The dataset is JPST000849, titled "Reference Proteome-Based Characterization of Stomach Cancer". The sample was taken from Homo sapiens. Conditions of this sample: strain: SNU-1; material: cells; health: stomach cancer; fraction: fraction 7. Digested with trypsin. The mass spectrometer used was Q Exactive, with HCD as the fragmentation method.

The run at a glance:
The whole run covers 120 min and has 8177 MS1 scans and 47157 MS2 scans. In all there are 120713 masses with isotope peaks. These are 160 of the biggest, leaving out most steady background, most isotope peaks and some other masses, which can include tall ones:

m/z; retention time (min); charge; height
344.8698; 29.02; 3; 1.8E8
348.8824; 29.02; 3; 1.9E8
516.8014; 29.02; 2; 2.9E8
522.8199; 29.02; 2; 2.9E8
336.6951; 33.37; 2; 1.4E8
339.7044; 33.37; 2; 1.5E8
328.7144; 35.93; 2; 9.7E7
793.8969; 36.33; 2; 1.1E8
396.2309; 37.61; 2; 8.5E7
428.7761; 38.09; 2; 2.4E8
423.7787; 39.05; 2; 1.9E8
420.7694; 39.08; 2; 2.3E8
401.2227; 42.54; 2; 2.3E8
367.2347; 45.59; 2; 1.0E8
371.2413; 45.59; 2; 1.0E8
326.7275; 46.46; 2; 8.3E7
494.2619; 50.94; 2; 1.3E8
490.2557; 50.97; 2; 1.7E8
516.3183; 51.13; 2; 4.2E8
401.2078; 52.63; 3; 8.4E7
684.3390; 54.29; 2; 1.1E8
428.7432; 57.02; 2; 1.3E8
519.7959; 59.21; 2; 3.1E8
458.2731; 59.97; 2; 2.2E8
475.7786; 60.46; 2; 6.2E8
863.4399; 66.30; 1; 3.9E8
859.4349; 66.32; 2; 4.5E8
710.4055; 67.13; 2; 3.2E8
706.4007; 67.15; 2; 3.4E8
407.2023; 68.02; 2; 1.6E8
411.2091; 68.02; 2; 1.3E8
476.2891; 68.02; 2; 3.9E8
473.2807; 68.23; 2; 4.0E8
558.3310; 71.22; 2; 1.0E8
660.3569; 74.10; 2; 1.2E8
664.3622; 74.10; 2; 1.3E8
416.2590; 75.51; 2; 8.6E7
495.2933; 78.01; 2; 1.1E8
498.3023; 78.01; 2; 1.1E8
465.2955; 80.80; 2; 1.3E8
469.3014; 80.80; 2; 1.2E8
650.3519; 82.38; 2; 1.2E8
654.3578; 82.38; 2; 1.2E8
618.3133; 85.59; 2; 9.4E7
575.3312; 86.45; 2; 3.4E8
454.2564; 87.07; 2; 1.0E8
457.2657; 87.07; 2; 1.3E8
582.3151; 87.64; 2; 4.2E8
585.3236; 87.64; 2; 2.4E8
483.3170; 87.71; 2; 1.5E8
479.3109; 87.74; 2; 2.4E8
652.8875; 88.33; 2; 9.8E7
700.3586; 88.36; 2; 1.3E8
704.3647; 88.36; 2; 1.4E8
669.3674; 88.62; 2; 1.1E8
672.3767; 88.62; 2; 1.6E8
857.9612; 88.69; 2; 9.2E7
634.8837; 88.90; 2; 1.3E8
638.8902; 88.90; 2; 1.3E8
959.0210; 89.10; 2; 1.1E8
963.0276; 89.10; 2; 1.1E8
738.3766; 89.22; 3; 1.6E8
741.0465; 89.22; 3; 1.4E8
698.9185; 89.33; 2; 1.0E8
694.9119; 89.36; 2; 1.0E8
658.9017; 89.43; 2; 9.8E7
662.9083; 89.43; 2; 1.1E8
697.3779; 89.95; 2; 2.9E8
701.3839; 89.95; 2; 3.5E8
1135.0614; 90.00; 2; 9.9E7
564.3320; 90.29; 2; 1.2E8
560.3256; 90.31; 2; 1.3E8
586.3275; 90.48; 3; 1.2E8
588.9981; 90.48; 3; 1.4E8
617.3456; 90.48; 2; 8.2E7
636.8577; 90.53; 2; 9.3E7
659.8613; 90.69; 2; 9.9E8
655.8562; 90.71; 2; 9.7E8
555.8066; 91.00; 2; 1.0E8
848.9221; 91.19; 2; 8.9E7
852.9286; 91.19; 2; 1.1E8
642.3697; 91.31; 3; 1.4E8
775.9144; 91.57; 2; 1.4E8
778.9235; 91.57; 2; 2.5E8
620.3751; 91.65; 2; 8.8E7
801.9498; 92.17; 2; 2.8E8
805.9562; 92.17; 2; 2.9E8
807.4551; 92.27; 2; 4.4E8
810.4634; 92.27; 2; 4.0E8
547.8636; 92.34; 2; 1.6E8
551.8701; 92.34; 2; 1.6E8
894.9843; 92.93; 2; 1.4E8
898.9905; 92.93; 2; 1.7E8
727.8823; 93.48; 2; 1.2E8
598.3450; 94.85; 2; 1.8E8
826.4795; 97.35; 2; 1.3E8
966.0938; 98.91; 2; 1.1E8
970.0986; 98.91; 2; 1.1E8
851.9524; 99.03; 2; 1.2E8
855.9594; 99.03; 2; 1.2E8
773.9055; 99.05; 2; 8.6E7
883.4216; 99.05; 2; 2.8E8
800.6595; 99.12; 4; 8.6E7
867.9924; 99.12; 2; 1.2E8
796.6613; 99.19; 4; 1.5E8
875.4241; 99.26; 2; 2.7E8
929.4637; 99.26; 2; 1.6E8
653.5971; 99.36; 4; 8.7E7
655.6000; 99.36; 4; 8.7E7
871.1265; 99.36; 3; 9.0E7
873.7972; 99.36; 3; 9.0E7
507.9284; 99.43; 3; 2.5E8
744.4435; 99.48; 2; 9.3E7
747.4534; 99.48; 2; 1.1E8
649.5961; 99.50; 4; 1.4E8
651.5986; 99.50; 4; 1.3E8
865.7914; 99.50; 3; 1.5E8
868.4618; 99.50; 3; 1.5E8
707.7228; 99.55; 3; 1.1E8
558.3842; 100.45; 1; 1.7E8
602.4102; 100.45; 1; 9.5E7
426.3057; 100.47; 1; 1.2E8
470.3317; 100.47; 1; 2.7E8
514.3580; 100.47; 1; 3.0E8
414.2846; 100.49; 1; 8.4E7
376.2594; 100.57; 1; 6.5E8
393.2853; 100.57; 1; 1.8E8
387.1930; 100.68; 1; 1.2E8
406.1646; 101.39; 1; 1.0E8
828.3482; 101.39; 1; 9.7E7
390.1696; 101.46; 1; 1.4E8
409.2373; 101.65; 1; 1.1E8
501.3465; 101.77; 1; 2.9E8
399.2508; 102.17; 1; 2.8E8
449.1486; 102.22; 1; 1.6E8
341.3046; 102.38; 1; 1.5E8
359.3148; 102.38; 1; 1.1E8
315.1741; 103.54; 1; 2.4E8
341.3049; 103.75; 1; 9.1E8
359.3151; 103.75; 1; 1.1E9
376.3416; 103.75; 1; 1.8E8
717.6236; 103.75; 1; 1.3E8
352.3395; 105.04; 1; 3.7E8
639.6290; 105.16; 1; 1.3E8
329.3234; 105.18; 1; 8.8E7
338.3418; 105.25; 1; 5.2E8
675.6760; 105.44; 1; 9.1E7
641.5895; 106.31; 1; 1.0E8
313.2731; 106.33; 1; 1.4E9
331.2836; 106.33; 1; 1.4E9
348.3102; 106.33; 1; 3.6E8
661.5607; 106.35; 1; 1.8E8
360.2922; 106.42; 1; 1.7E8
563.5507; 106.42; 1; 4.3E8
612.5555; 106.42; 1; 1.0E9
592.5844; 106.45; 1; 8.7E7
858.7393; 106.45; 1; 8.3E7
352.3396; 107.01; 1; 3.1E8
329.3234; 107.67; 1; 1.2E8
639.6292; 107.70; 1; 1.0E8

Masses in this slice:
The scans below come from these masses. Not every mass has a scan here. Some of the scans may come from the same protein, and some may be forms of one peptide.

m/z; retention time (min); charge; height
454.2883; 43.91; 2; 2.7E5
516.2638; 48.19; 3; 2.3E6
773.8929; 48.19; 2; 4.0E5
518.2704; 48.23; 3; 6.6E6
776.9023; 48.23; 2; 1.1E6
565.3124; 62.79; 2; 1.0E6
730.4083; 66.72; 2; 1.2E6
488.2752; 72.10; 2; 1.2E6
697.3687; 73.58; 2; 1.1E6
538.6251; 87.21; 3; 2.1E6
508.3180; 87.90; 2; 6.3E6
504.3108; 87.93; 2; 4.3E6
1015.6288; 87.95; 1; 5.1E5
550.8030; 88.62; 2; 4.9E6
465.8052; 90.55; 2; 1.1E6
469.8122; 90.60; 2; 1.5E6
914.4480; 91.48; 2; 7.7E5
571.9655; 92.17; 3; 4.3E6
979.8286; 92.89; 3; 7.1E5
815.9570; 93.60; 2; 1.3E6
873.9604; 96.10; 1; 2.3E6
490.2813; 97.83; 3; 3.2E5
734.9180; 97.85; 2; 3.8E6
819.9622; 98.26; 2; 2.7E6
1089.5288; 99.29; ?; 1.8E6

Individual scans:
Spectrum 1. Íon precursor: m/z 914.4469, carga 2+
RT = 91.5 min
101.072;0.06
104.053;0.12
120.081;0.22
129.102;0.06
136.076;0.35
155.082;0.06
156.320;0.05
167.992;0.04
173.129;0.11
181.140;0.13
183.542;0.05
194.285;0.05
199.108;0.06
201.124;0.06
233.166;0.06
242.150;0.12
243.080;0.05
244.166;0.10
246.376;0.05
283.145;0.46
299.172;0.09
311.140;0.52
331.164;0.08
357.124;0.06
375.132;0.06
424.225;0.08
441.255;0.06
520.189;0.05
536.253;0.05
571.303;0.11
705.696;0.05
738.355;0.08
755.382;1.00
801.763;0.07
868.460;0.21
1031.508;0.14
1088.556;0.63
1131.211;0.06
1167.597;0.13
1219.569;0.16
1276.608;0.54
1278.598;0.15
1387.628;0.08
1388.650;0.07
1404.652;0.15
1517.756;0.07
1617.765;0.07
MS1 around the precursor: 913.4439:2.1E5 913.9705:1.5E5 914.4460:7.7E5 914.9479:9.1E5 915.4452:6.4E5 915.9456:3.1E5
Identified fragments:
101.072 immonium Q
104.053 immonium M
120.081 immonium F
136.076 immonium Y
181.140 y1
242.150 internal LQ
283.145 a2
299.172 internal LQG
311.140 b2
424.225 b3
571.303 y5
738.355 y7-NH3
755.382 y7
868.460 y8
1088.556 y10
1219.569 y11
1276.608 y12
1387.628 y13-NH3
1404.652 y13
1517.756 y14
Peptide call: YFLQGMGYIPSASMTR[+6.0201] - 99%
Protein: Protein NDRG3 (NDRG3, Q9UGV2)

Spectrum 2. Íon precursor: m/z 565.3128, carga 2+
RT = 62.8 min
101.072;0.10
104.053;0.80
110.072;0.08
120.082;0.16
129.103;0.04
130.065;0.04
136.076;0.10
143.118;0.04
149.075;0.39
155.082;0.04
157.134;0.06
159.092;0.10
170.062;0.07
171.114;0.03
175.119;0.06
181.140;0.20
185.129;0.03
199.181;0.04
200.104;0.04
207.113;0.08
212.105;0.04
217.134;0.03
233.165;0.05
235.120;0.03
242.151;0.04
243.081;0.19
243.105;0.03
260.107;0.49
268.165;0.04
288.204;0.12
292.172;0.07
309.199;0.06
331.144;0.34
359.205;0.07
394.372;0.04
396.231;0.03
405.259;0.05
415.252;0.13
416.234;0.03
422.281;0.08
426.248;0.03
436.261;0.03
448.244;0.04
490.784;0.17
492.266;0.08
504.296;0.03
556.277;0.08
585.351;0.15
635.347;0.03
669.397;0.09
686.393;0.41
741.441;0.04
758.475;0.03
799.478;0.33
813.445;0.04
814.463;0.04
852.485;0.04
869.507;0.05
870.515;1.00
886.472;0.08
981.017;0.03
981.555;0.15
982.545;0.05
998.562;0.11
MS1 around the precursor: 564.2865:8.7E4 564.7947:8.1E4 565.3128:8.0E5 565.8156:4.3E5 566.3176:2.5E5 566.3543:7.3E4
Identified fragments:
101.072 immonium Q
104.053 immonium M
136.076 immonium Y
157.134 internal AL-CO
181.140 y1
185.129 internal AL
200.104 internal QA
242.151 internal LQ
243.081 b2-NH3
260.107 b2
292.172 y2-NH3
309.199 y2
331.144 b3
405.259 y3-NH3
422.281 y3
490.784 y8-H2O++
585.351 y4
686.393 y5
799.478 y6
870.515 y7
981.555 y8-NH3
Peptide call: MQALTYLQR[+6.0201] - 99%
Protein: Golgi-specific brefeldin A-resistance guanine nucleotide exchange factor 1 (GBF1, Q92538)

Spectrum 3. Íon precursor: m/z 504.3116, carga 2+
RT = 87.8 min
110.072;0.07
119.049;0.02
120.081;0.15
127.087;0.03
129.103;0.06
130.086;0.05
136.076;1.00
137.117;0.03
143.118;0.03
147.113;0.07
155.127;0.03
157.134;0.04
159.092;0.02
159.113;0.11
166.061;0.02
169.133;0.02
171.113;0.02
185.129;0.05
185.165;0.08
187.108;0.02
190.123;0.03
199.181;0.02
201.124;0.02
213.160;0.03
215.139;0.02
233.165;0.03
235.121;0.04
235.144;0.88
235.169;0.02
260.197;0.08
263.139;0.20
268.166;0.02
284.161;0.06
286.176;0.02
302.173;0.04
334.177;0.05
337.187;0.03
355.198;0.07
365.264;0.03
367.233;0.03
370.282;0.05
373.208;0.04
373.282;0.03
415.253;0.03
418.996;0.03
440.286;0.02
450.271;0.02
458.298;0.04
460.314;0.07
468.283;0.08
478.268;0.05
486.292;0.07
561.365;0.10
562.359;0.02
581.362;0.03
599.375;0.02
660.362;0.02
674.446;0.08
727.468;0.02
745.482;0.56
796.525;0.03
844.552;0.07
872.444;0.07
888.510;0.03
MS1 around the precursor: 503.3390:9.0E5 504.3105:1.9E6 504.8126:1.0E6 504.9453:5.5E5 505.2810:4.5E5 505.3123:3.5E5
Identified fragments:
129.103 y1-H2O
130.086 y1-NH3
136.076 immonium Y
143.118 internal VA-CO
147.113 y1
157.134 internal AL-CO
171.113 internal VA
185.129 internal AL
201.124 internal SL
215.139 internal LT
235.144 a2
260.197 y2
263.139 b2
268.166 internal ALT-H2O
284.161 internal LTS-H2O
286.176 internal ALT
302.173 internal LTS
334.177 b3
373.208 internal ALTS
373.282 y3
415.253 internal LTSL
460.314 y4
561.365 y5
674.446 y6
727.468 y7-H2O
745.482 y7
844.552 y8
Peptide call: YVALTSLLK - 99%
Protein: AP-1 complex subunit gamma-1 (AP1G1, O43747)

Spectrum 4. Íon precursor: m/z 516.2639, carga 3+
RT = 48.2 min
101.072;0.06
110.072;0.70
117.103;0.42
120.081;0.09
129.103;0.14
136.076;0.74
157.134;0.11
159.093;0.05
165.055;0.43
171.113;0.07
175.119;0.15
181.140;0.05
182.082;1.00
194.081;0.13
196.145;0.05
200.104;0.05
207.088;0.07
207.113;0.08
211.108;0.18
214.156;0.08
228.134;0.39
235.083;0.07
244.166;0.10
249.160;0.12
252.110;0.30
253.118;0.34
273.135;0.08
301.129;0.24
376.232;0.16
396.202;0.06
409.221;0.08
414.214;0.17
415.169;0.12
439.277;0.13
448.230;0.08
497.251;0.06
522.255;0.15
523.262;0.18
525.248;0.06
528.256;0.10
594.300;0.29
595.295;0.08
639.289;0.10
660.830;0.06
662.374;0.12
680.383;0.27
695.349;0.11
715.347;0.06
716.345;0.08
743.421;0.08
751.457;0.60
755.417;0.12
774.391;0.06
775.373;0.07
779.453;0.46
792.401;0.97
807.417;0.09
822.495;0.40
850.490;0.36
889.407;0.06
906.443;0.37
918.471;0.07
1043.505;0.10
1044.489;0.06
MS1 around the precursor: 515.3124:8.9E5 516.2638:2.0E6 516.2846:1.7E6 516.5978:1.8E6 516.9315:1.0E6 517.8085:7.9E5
Identified fragments:
101.072 immonium Q
110.072 immonium H
120.081 immonium F
136.076 immonium Y
175.119 y1
211.108 b2-NH3
228.134 b2
409.221 y3
414.214 internal IYH
522.255 y9++
523.262 y4
528.256 internal IYHN
594.300 y5
695.349 y6
715.347 y12-H2O++
774.391 y7-H2O
775.373 y7-NH3
792.401 y7
906.443 y8
1043.505 y9
Peptide call: VQIYHNPTANSFR - 99%
Protein: Vasodilator-stimulated phosphoprotein (VASP, P50552)

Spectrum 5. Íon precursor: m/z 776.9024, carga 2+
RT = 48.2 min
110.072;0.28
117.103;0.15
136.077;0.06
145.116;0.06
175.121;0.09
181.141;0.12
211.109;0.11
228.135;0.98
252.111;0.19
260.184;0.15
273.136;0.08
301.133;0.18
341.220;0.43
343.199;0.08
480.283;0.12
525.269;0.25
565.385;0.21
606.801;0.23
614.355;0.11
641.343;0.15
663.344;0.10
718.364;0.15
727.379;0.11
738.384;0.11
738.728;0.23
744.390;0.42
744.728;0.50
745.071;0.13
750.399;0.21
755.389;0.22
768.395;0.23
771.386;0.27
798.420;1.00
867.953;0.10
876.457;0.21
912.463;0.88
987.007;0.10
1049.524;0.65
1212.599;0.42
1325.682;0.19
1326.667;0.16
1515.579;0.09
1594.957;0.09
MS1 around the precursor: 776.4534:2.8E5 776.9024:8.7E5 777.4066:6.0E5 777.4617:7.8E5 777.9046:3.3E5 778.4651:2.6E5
Relative to scan 4, the neutral mass is about 6.02 Da heavier. Recurring here: that scan's b2. Moved by the same mass, divided by the ion's charge: that scan's y1 to 181.141, y7 to 798.420, y8 to 912.463, y9 to 1049.524, y9++ to 525.269.
Identified fragments:
110.072 immonium H
136.077 immonium Y
181.141 y1
211.109 b2-NH3
228.135 b2
252.111 internal HN
273.136 internal YH-CO
301.133 internal YH
341.220 b3
525.269 y9++
606.801 y10++
641.343 b5
663.344 y11++
718.364 y12-H2O++
727.379 y12++
755.389 b6
768.395 precursor-NH3++
798.420 y7
912.463 y8
1049.524 y9
1212.599 y10
1325.682 y11
Peptide call: VQIYHNPTANSFR[+6.0201] - 99%
Protein: Vasodilator-stimulated phosphoprotein (VASP, P50552)

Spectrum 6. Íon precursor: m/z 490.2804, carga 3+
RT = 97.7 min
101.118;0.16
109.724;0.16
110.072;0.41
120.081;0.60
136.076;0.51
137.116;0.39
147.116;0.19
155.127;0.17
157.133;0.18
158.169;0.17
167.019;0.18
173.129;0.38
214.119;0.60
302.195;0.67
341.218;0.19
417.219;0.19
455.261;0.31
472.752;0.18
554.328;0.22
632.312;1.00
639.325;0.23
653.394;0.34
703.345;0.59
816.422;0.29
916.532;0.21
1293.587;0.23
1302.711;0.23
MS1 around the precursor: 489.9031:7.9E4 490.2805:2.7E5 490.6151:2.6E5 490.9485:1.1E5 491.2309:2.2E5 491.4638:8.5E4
Identified fragments:
120.081 immonium F
137.116 y1-H2O
155.127 y1
214.119 b2
302.195 y2
341.218 internal VAGL
417.219 y3
554.328 b6
632.312 y6
653.394 b7
703.345 y7
816.422 y8
Peptide call: VNVAGLVLAGSADFK[+8.0142] - 99%
Protein: Eukaryotic peptide chain release factor subunit 1 (ETF1, P62495)

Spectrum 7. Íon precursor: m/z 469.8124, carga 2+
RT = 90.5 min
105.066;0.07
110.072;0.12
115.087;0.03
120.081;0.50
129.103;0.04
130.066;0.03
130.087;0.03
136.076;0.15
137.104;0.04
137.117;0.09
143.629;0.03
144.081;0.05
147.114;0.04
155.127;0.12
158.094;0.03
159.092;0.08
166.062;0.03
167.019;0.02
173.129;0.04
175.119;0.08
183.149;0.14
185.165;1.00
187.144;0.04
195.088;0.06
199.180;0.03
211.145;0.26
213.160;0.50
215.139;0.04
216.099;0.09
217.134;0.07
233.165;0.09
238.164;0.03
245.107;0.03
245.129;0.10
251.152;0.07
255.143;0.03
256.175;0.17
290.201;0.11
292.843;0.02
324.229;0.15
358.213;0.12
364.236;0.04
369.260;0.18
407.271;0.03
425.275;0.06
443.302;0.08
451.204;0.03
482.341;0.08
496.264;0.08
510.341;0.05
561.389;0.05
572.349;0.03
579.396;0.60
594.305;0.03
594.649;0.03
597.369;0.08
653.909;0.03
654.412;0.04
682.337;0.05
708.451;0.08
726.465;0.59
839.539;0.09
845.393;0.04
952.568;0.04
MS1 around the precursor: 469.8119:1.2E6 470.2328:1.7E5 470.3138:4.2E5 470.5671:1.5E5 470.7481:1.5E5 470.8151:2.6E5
Identified fragments:
120.081 immonium F
137.117 y1-H2O
155.127 y1
183.149 internal PL-CO
185.165 a2
187.144 internal LT-CO
211.145 internal PL
213.160 b2
215.139 internal LT
217.134 internal FP-CO
233.165 y4-NH3++
238.164 y2-H2O
245.129 internal FP
256.175 y2
290.201 y5++
324.229 internal PLL
358.213 internal LFP
369.260 y3
425.275 internal PLLT
482.341 y4
561.389 y5-H2O
579.396 y5
708.451 y6-H2O
726.465 y6
Peptide call: VLFPLLTK[+8.0142] - 99%
Protein: Golgi-specific brefeldin A-resistance guanine nucleotide exchange factor 1 (GBF1, Q92538)

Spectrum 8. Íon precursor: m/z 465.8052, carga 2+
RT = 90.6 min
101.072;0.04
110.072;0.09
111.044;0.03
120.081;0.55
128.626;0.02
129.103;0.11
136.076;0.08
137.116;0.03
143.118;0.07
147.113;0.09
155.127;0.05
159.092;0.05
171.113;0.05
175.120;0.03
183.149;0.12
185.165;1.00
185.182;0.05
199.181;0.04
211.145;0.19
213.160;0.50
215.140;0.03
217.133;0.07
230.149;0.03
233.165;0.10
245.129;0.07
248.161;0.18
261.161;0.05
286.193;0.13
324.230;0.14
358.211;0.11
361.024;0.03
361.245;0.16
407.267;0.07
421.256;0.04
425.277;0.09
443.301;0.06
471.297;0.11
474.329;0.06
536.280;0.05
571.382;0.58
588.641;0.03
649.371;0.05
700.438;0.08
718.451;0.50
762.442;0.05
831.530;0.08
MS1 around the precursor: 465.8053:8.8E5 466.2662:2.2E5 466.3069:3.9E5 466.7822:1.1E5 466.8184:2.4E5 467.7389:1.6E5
Against scan 7, this peptide measures about 8.01 Da lighter. Shared peaks include scan 7's b2. Moved by the same mass: scan 7's y1 to 147.113, y2 to 248.161, y3 to 361.245, y4 to 474.329, y5 to 571.382.
Identified fragments:
120.081 immonium F
129.103 y1-H2O
147.113 y1
183.149 internal PL-CO
185.165 a2
211.145 internal PL
213.160 b2
215.140 internal LT
217.133 internal FP-CO
230.149 y2-H2O
233.165 internal LF-CO
245.129 internal FP
248.161 y2
261.161 internal LF
286.193 y5++
324.230 internal PLL
358.211 internal LFP
361.245 y3
407.267 y7-H2O++
425.277 internal PLLT
471.297 internal LFPL
474.329 y4
571.382 y5
700.438 y6-H2O
718.451 y6
831.530 y7
Peptide call: VLFPLLTK - 99%
Protein: Golgi-specific brefeldin A-resistance guanine nucleotide exchange factor 1 (GBF1, Q92538)

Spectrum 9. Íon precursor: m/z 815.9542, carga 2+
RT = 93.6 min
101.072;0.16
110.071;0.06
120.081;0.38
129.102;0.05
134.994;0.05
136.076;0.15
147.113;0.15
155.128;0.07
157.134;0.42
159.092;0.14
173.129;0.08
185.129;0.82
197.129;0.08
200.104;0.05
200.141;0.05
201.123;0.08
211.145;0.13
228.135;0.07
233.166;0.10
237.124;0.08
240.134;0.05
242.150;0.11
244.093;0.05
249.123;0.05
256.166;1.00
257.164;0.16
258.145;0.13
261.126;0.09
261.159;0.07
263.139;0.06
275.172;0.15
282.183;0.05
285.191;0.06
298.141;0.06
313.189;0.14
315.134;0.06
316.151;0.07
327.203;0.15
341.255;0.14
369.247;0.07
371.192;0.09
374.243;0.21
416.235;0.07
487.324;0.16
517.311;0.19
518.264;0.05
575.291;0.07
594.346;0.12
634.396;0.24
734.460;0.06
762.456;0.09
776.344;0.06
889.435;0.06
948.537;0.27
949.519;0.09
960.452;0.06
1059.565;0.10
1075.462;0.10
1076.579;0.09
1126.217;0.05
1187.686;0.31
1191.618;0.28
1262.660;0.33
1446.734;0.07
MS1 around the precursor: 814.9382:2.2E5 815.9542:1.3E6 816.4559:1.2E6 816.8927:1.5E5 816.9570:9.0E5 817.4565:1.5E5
Identified fragments:
101.072 immonium Q
120.081 immonium F
129.102 y1-H2O
147.113 y1
157.134 a2
159.092 immonium W
185.129 b2
200.141 internal VQ-CO
228.135 internal VQ
233.166 internal FL-CO
244.093 internal DQ
256.166 b3
258.145 y2-NH3
261.159 internal FL
275.172 y2
327.203 internal AALA
341.255 a4
369.247 b4
371.192 internal ALAD
374.243 y3
487.324 y4
634.396 y5
762.456 y6
948.537 y7
1059.565 y8-NH3
1076.579 y8
1191.618 y9
1262.660 y10
Peptide call: LAALADQWQFLVQK - 99%
Protein: Spectrin alpha chain, non-erythrocytic 1 (SPTAN1, Q13813)

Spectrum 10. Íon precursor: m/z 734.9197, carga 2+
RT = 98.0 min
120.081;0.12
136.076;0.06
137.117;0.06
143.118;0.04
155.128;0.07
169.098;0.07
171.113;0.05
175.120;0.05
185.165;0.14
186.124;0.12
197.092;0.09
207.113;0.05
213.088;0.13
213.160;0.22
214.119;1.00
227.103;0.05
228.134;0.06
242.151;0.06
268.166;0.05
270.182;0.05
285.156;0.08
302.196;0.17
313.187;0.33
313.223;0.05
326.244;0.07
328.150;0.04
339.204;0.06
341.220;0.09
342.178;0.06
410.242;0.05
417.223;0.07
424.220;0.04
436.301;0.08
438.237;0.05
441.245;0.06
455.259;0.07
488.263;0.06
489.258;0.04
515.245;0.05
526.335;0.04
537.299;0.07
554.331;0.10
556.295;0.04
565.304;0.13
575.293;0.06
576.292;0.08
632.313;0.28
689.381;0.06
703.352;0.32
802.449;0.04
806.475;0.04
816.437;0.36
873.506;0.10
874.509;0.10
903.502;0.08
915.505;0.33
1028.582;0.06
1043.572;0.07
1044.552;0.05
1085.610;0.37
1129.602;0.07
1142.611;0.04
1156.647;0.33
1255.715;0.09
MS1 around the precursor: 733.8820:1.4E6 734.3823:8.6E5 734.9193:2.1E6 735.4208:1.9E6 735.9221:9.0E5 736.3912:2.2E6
Same neutral mass as scan 6, at another charge and at about the same time. Shared peaks include scan 6's b2, b6, y1, y2, y3, y6, y7 and y8.
Identified fragments:
120.081 immonium F
137.117 y1-H2O
143.118 internal VA-CO
155.128 y1
171.113 internal VA
185.165 internal LV-CO
186.124 a2
197.092 b2-NH3
213.160 internal LV
214.119 b2
228.134 internal VAG
242.151 internal AGL
270.182 internal GLV
285.156 internal NVA
302.196 y2
313.187 b3
326.244 internal LVL
341.220 internal VAGL
342.178 internal NVAG
417.223 y3
424.220 b5-NH3
441.245 b5
488.263 y4
526.335 a6
537.299 b6-NH3
554.331 b6
575.293 y5
632.313 y6
703.352 y7
816.437 y8
915.505 y9
1028.582 y10
1085.610 y11
1156.647 y12
1255.715 y13
Peptide call: VNVAGLVLAGSADFK[+8.0142] - 99%
Protein: Eukaryotic peptide chain release factor subunit 1 (ETF1, P62495)

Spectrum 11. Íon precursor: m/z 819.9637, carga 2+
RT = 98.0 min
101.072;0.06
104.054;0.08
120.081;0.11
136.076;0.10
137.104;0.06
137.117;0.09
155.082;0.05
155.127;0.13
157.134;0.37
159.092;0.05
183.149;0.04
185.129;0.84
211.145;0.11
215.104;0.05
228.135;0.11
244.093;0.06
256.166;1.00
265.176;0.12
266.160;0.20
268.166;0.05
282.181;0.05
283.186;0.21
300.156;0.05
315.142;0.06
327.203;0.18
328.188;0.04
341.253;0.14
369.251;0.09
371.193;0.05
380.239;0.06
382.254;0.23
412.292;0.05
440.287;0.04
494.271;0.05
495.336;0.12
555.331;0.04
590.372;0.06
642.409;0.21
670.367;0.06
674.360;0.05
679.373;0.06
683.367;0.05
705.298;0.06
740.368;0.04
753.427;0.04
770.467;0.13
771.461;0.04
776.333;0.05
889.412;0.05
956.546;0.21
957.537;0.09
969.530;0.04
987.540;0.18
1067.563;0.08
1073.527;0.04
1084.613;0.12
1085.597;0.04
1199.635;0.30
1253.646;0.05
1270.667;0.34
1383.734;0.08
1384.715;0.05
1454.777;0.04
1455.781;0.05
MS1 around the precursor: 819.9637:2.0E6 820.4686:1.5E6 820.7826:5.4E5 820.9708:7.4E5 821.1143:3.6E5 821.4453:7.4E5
Against scan 9, this peptide measures about 8.02 Da heavier. Shared peaks include scan 9's b2, b3 and b4. Shifted by that mass: that scan's y1 to 155.127, y2 to 283.186, y3 to 382.254, y4 to 495.336, y5 to 642.409.
Identified fragments:
101.072 immonium Q
120.081 immonium F
137.117 y1-H2O
155.127 y1
157.134 a2
159.092 immonium W
185.129 b2
228.135 internal VQ
244.093 internal DQ
256.166 b3
265.176 y2-H2O
266.160 y2-NH3
283.186 y2
300.156 internal LAD
327.203 internal AALA
341.253 a4
369.251 b4
371.193 internal ALAD
382.254 y3
412.292 a5
440.287 b5
495.336 y4
642.409 y5
683.367 b7
770.467 y6
956.546 y7
1084.613 y8
1199.635 y9
1253.646 y10-NH3
1270.667 y10
1454.777 y12
1455.781 y12 M+1
Peptide call: LAALADQWQFLVQK[+8.0142] - 90%
Protein: Spectrin alpha chain, non-erythrocytic 1 (SPTAN1, Q13813)

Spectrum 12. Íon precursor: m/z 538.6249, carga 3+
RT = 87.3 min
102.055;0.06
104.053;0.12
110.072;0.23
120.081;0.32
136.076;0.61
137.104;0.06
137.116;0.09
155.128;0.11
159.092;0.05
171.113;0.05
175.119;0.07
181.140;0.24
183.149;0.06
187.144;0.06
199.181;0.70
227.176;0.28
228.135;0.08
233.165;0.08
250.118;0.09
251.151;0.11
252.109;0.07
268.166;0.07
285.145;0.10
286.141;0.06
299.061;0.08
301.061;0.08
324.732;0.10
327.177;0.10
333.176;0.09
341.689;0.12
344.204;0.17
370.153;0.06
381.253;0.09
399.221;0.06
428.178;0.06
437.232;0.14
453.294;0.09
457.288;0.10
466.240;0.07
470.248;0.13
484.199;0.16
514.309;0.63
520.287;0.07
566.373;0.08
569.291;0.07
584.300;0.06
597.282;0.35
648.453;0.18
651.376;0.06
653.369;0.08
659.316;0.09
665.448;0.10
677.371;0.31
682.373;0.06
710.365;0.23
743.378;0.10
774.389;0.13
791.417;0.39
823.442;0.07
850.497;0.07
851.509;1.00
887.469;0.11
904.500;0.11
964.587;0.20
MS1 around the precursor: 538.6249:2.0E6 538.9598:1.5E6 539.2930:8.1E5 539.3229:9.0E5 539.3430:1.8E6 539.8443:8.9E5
Identified fragments:
104.053 immonium M
110.072 immonium H
136.076 immonium Y
171.113 internal GL
181.140 y1
199.181 internal LL-CO
227.176 internal LL
228.135 internal NL
252.109 internal HN
327.177 y2-NH3
344.204 y2
370.153 b3
457.288 y3
466.240 internal THNL
484.199 b4
514.309 y4
569.291 a5
597.282 b5
677.371 y5
682.373 a6
710.365 b6
774.389 y6-NH3
791.417 y6
823.442 b7
887.469 y7-NH3
904.500 y7
Peptide call: MTHNLLLNYGLYR[+6.0201] - 99%
Protein: Histone deacetylase 1 (HDAC1, Q13547) (or a close relative)

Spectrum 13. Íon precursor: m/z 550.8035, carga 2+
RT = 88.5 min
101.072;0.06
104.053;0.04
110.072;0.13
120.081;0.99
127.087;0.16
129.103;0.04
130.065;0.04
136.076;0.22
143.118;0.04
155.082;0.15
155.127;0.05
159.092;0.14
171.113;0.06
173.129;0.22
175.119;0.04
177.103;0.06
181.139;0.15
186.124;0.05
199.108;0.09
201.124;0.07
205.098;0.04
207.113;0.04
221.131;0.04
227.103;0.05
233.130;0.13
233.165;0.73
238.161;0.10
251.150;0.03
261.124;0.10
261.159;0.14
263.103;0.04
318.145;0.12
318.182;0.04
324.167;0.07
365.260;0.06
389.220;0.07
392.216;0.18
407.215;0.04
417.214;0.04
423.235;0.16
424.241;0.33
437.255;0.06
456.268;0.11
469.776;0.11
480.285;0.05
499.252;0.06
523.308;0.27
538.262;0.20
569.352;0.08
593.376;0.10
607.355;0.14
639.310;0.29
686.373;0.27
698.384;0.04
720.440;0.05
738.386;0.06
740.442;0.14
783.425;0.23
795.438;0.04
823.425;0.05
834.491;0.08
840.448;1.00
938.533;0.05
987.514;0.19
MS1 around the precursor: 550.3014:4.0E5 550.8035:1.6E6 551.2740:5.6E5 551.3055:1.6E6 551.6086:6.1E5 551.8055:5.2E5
Identified fragments:
120.081 immonium F
127.087 internal GP-CO
136.076 immonium Y
155.082 internal GP
159.092 immonium W
177.103 internal FG-CO
181.139 y1
205.098 internal FG
233.130 internal PY-CO
233.165 a2
238.161 y2
261.124 internal PY
261.159 b2
318.145 internal GPY
318.182 b3
392.216 y6++
407.215 y3-NH3
417.214 internal GPYV
424.241 y3
523.308 y4
686.373 y5
783.425 y6
823.425 y7-NH3
840.448 y7
987.514 y8
Peptide call: LFGPYVWGR[+6.0201] - 99%
Protein: Aminopeptidase B (RNPEP, Q9H4A4)

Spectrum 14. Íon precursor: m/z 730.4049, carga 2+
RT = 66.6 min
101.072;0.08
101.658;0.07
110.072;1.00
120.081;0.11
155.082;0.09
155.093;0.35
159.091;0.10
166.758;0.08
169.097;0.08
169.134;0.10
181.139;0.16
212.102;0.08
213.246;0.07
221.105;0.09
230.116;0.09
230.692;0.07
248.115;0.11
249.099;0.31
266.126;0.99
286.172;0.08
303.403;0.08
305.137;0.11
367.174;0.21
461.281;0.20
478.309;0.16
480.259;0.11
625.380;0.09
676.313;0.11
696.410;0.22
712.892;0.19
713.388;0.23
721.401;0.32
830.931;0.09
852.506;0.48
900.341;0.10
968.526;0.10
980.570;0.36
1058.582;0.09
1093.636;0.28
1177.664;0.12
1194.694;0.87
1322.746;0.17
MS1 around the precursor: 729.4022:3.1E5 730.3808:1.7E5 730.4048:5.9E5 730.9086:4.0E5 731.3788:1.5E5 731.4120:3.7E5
Identified fragments:
101.072 immonium Q
110.072 immonium H
120.081 immonium F
181.139 y1
212.102 internal QT-H2O
230.116 internal QT
248.115 b2-H2O
249.099 b2-NH3
266.126 b2
367.174 b3
461.281 y4-NH3
478.309 y4
480.259 b4
625.380 y5
696.410 y6
721.401 precursor-H2O++
852.506 y8
980.570 y9
1093.636 y10
1177.664 y11-NH3
1194.694 y11
1322.746 y12
Peptide call: HQTLQGVAFPISR[+6.0201] - 90%
Protein: Twinfilin-1 (TWF1, Q12792)

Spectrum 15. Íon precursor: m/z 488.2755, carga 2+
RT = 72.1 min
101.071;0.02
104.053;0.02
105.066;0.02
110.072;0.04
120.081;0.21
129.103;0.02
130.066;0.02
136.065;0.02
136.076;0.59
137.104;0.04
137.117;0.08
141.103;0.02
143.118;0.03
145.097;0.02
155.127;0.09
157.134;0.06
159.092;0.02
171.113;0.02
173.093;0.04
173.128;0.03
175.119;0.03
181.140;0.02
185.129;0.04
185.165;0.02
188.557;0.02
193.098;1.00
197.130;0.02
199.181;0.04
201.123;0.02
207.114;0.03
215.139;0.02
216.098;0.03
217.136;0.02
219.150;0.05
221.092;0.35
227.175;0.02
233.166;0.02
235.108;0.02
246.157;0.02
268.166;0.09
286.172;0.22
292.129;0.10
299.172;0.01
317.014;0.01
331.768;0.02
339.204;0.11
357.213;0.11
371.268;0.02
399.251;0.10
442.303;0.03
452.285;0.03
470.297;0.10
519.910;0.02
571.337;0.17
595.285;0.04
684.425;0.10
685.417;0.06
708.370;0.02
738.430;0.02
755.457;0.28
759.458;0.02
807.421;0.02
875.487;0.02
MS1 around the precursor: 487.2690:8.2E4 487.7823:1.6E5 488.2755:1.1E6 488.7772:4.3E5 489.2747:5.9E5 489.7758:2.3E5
Identified fragments:
104.053 immonium M
136.076 immonium Y
137.117 y1-H2O
145.097 internal TA-CO
155.127 y1
157.134 internal AL-CO
173.093 internal TA
185.129 internal AL
193.098 a2
197.130 internal LT-H2O
207.114 internal YA-CO
215.139 internal LT
221.092 b2
235.108 internal YA
286.172 y2
292.129 b3
357.213 internal ALTA
399.251 y3
571.337 y5
684.425 y6
738.430 y7-NH3
755.457 y7
Peptide call: GYALTAIMK[+8.0142] - 80% or GYALTALMK[+8.0142] - 20%
Leucine and isoleucine cannot be told apart here.
Protein: AP-1 complex subunit gamma-1 (AP1G1, O43747) (or a close relative)

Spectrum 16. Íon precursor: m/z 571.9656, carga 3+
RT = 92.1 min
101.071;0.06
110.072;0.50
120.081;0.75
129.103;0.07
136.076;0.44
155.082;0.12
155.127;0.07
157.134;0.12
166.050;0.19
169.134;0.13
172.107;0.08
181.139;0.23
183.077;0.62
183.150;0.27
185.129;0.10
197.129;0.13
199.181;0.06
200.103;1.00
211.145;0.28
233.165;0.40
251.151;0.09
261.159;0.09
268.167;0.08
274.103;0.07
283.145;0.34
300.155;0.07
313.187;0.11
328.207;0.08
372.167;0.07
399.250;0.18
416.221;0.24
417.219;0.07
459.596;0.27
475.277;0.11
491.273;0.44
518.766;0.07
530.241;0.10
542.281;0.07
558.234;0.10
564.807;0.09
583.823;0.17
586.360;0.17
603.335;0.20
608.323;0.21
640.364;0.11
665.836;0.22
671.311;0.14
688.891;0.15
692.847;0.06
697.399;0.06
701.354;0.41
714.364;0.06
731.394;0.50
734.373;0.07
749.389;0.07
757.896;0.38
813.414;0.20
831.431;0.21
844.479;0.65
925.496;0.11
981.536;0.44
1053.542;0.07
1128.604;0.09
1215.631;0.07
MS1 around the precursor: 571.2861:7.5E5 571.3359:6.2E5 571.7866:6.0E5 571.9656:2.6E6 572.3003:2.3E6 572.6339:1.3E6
Identified fragments:
101.071 immonium Q
110.072 immonium H
120.081 immonium F
157.134 internal LA-CO
172.107 a2
181.139 y1
183.077 b2-NH3
185.129 internal LA
200.103 b2
251.151 internal HL
274.103 internal ADS
300.155 internal LAD
313.187 b3
328.207 y2
372.167 internal SFH
475.277 y3
491.273 y7++
564.807 y8++
603.335 y4
608.323 y9++
665.836 y10++
692.847 y11-NH3++
701.354 y11++
714.364 y5-NH3
731.394 y5
749.389 y12-NH3++
757.896 y12++
813.414 y13-NH3++
844.479 y6
981.536 y7
1128.604 y8
1215.631 y9
Peptide call: AQLADSFHLQQFFR[+6.0201] - 99%
Protein: Spectrin alpha chain, non-erythrocytic 1 (SPTAN1, Q13813)

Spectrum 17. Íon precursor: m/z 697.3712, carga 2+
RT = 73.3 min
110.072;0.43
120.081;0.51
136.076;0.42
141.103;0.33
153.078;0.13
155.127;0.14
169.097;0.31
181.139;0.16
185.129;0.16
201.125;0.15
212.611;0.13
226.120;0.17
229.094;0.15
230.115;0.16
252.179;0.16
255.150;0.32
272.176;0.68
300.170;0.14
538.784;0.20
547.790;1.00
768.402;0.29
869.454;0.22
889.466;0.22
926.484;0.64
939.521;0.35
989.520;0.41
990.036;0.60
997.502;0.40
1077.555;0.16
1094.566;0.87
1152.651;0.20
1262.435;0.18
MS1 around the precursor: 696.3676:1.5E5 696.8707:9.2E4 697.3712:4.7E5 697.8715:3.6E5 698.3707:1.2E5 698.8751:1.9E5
Identified fragments:
120.081 immonium F
141.103 internal PA-CO
169.097 internal PA
181.139 y1
226.120 internal PQ
230.115 internal AGT
272.176 a2
300.170 b2
538.784 y11-H2O++
547.790 y11++
768.402 y7
869.454 y8
926.484 y9
997.502 y10
1077.555 y11-NH3
1094.566 y11
Peptide call: WLPAGTGPQAFSR[+6.0201] - 99%
Protein: Vasodilator-stimulated phosphoprotein (VASP, P50552)

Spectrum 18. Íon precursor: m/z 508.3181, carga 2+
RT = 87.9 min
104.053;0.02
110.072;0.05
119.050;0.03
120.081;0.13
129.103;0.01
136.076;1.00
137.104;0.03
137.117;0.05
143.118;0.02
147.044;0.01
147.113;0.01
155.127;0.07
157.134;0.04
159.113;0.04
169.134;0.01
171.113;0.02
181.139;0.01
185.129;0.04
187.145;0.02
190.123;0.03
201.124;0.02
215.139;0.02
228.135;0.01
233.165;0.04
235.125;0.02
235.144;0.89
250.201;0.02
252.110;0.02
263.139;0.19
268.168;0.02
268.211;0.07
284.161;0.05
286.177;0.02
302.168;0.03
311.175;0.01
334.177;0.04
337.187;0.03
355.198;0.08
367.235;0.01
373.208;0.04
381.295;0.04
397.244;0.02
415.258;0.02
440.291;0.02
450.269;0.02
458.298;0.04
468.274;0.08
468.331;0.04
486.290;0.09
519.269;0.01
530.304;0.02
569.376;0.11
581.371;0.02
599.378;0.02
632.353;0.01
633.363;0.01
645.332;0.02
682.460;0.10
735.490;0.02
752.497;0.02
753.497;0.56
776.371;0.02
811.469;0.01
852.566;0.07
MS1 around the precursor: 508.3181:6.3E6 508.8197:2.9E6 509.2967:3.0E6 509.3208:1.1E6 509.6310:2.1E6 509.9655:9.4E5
Against scan 3, this peptide measures about 8.01 Da heavier. The peaks in common include that scan's b2 and b3. Shifted by that mass: that scan's y1 to 155.127, y2 to 268.211, y3 to 381.295, y4 to 468.331, y5 to 569.376.
Identified fragments:
136.076 immonium Y
137.117 y1-H2O
143.118 internal VA-CO
155.127 y1
157.134 internal AL-CO
171.113 internal VA
185.129 internal AL
187.145 internal LT-CO
201.124 internal SL
215.139 internal LT
235.144 a2
250.201 y2-H2O
263.139 b2
268.168 internal ALT-H2O
268.211 y2
286.177 internal ALT
334.177 b3
373.208 internal ALTS
381.295 y3
415.258 internal LTSL
468.331 y4
569.376 y5
682.460 y6
735.490 y7-H2O
753.497 y7
852.566 y8
Peptide call: YVALTSLLK[+8.0142] - 99%
Protein: AP-1 complex subunit gamma-1 (AP1G1, O43747)

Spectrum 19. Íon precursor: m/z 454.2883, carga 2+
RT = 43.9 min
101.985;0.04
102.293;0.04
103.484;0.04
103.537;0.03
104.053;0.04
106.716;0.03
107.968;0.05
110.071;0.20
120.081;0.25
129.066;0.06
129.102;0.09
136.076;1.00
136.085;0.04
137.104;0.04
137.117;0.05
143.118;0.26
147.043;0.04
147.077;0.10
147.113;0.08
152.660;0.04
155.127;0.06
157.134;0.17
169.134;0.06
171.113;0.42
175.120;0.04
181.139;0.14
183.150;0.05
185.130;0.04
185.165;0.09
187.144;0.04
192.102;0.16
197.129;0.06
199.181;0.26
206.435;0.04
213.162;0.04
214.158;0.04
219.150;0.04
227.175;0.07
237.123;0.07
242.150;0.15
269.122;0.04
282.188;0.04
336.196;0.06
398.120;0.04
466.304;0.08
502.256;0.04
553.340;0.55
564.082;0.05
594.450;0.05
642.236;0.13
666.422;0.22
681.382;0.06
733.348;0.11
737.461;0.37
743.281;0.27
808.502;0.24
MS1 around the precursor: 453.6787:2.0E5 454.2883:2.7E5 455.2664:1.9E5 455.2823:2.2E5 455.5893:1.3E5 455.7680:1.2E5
Identified fragments:
143.118 a2
171.113 b2
181.139 y1
214.158 a3
242.150 b3
282.188 y2
336.196 y3-NH3
466.304 y4
553.340 y5
666.422 y6
737.461 y7
808.502 y8
Peptide call: VAAISLATR[+6.0201] - 99%
Protein: ATP-dependent RNA helicase DHX33 (DHX33, Q9H6R0)

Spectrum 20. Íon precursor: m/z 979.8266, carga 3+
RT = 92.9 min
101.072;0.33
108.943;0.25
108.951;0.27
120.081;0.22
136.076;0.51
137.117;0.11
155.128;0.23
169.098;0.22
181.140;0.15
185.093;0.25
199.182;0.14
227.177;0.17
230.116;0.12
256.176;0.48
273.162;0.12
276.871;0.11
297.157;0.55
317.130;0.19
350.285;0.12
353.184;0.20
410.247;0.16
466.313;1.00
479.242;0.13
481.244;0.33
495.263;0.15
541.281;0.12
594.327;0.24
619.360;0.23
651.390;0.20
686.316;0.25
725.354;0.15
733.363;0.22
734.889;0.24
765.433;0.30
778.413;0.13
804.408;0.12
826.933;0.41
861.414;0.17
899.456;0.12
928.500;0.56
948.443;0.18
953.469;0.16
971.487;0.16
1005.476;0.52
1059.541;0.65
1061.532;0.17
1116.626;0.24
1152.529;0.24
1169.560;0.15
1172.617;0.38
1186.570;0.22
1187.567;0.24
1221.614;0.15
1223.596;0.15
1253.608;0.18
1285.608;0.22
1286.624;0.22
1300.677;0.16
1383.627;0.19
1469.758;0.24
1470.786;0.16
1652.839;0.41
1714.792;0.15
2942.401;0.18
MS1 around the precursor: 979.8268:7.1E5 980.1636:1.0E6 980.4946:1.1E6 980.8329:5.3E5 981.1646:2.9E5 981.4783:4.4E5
Identified fragments:
101.072 immonium Q
136.076 immonium Y
137.117 y1-H2O
155.128 y1
169.098 internal PA
185.093 internal PS
230.116 internal QT
256.176 y2
297.157 internal PAQ
317.130 b3
353.184 internal PSPA
466.313 y4
481.244 internal PSPAQ
541.281 internal PAQIM
594.327 internal PSPAQI
651.390 y6
734.889 y13++
765.433 y7
778.413 y14++
826.933 y15++
899.456 b9
928.500 y8
1059.541 y9
1172.617 y10
1186.570 b12
1187.567 b12 M+1
1285.608 b13
1300.677 y11
1652.839 y15
Peptide call: MGQLGLGNQTDAVPSPAQIMYNGQPITK[+8.0142] - 99%
Protein: Protein RCC2 (RCC2, Q9P258)

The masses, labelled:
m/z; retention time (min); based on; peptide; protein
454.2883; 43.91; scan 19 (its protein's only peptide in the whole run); VAAISLATR[+6.0201]; DHX33 (rests on one peptide)
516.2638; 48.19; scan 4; VQIYHNPTANSFR; VASP
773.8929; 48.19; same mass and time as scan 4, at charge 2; VQIYHNPTANSFR; VASP
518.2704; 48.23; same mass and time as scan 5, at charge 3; VQIYHNPTANSFR[+6.0201]; VASP
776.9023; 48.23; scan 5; VQIYHNPTANSFR[+6.0201]; VASP
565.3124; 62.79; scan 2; MQALTYLQR[+6.0201]; GBF1
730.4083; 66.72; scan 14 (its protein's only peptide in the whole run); HQTLQGVAFPISR[+6.0201]; TWF1 (rests on one peptide)
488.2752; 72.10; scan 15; GYALTAIMK[+8.0142] (I or L uncertain); AP1G1 (or a close relative)
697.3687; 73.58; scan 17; WLPAGTGPQAFSR[+6.0201]; VASP
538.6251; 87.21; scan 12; MTHNLLLNYGLYR[+6.0201]; HDAC1 (or a close relative)
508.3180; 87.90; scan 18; YVALTSLLK[+8.0142]; AP1G1
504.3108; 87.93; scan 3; YVALTSLLK; AP1G1
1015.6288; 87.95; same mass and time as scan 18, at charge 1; YVALTSLLK[+8.0142]; AP1G1
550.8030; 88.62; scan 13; LFGPYVWGR[+6.0201]; RNPEP
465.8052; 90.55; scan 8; VLFPLLTK; GBF1
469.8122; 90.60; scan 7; VLFPLLTK[+8.0142]; GBF1
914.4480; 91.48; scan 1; YFLQGMGYIPSASMTR[+6.0201]; NDRG3
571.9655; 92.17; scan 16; AQLADSFHLQQFFR[+6.0201]; SPTAN1
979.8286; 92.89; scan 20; MGQLGLGNQTDAVPSPAQIMYNGQPITK[+8.0142]; RCC2
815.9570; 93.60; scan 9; LAALADQWQFLVQK; SPTAN1
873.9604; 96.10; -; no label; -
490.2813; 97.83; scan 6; VNVAGLVLAGSADFK[+8.0142]; ETF1
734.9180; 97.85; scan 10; VNVAGLVLAGSADFK[+8.0142]; ETF1
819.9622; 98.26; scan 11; LAALADQWQFLVQK[+8.0142]; SPTAN1
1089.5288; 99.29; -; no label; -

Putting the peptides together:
- Scans 2, 7 and 8: 2 peptides of Golgi-specific brefeldin A-resistance guanine nucleotide exchange factor 1 (GBF1, Q92538). These scans cover residues 1563-1571 and 1593-1600 of its 1860 residues.
- Scans 3, 15 and 18: 2 peptides of AP-1 complex subunit gamma-1 (AP1G1, O43747). These scans cover residues 326-334 and 524-532 of its 822 residues. 1 of the peptides could also come from a close relative.
- Scans 4, 5 and 17: 2 peptides of Vasodilator-stimulated phosphoprotein (VASP, P50552). These scans cover residues 23-48 of its 380 residues.
- Scans 9, 11 and 16: 2 peptides of Spectrin alpha chain, non-erythrocytic 1 (SPTAN1, Q13813). These scans cover residues 567-580 and 1633-1646 of its 2472 residues.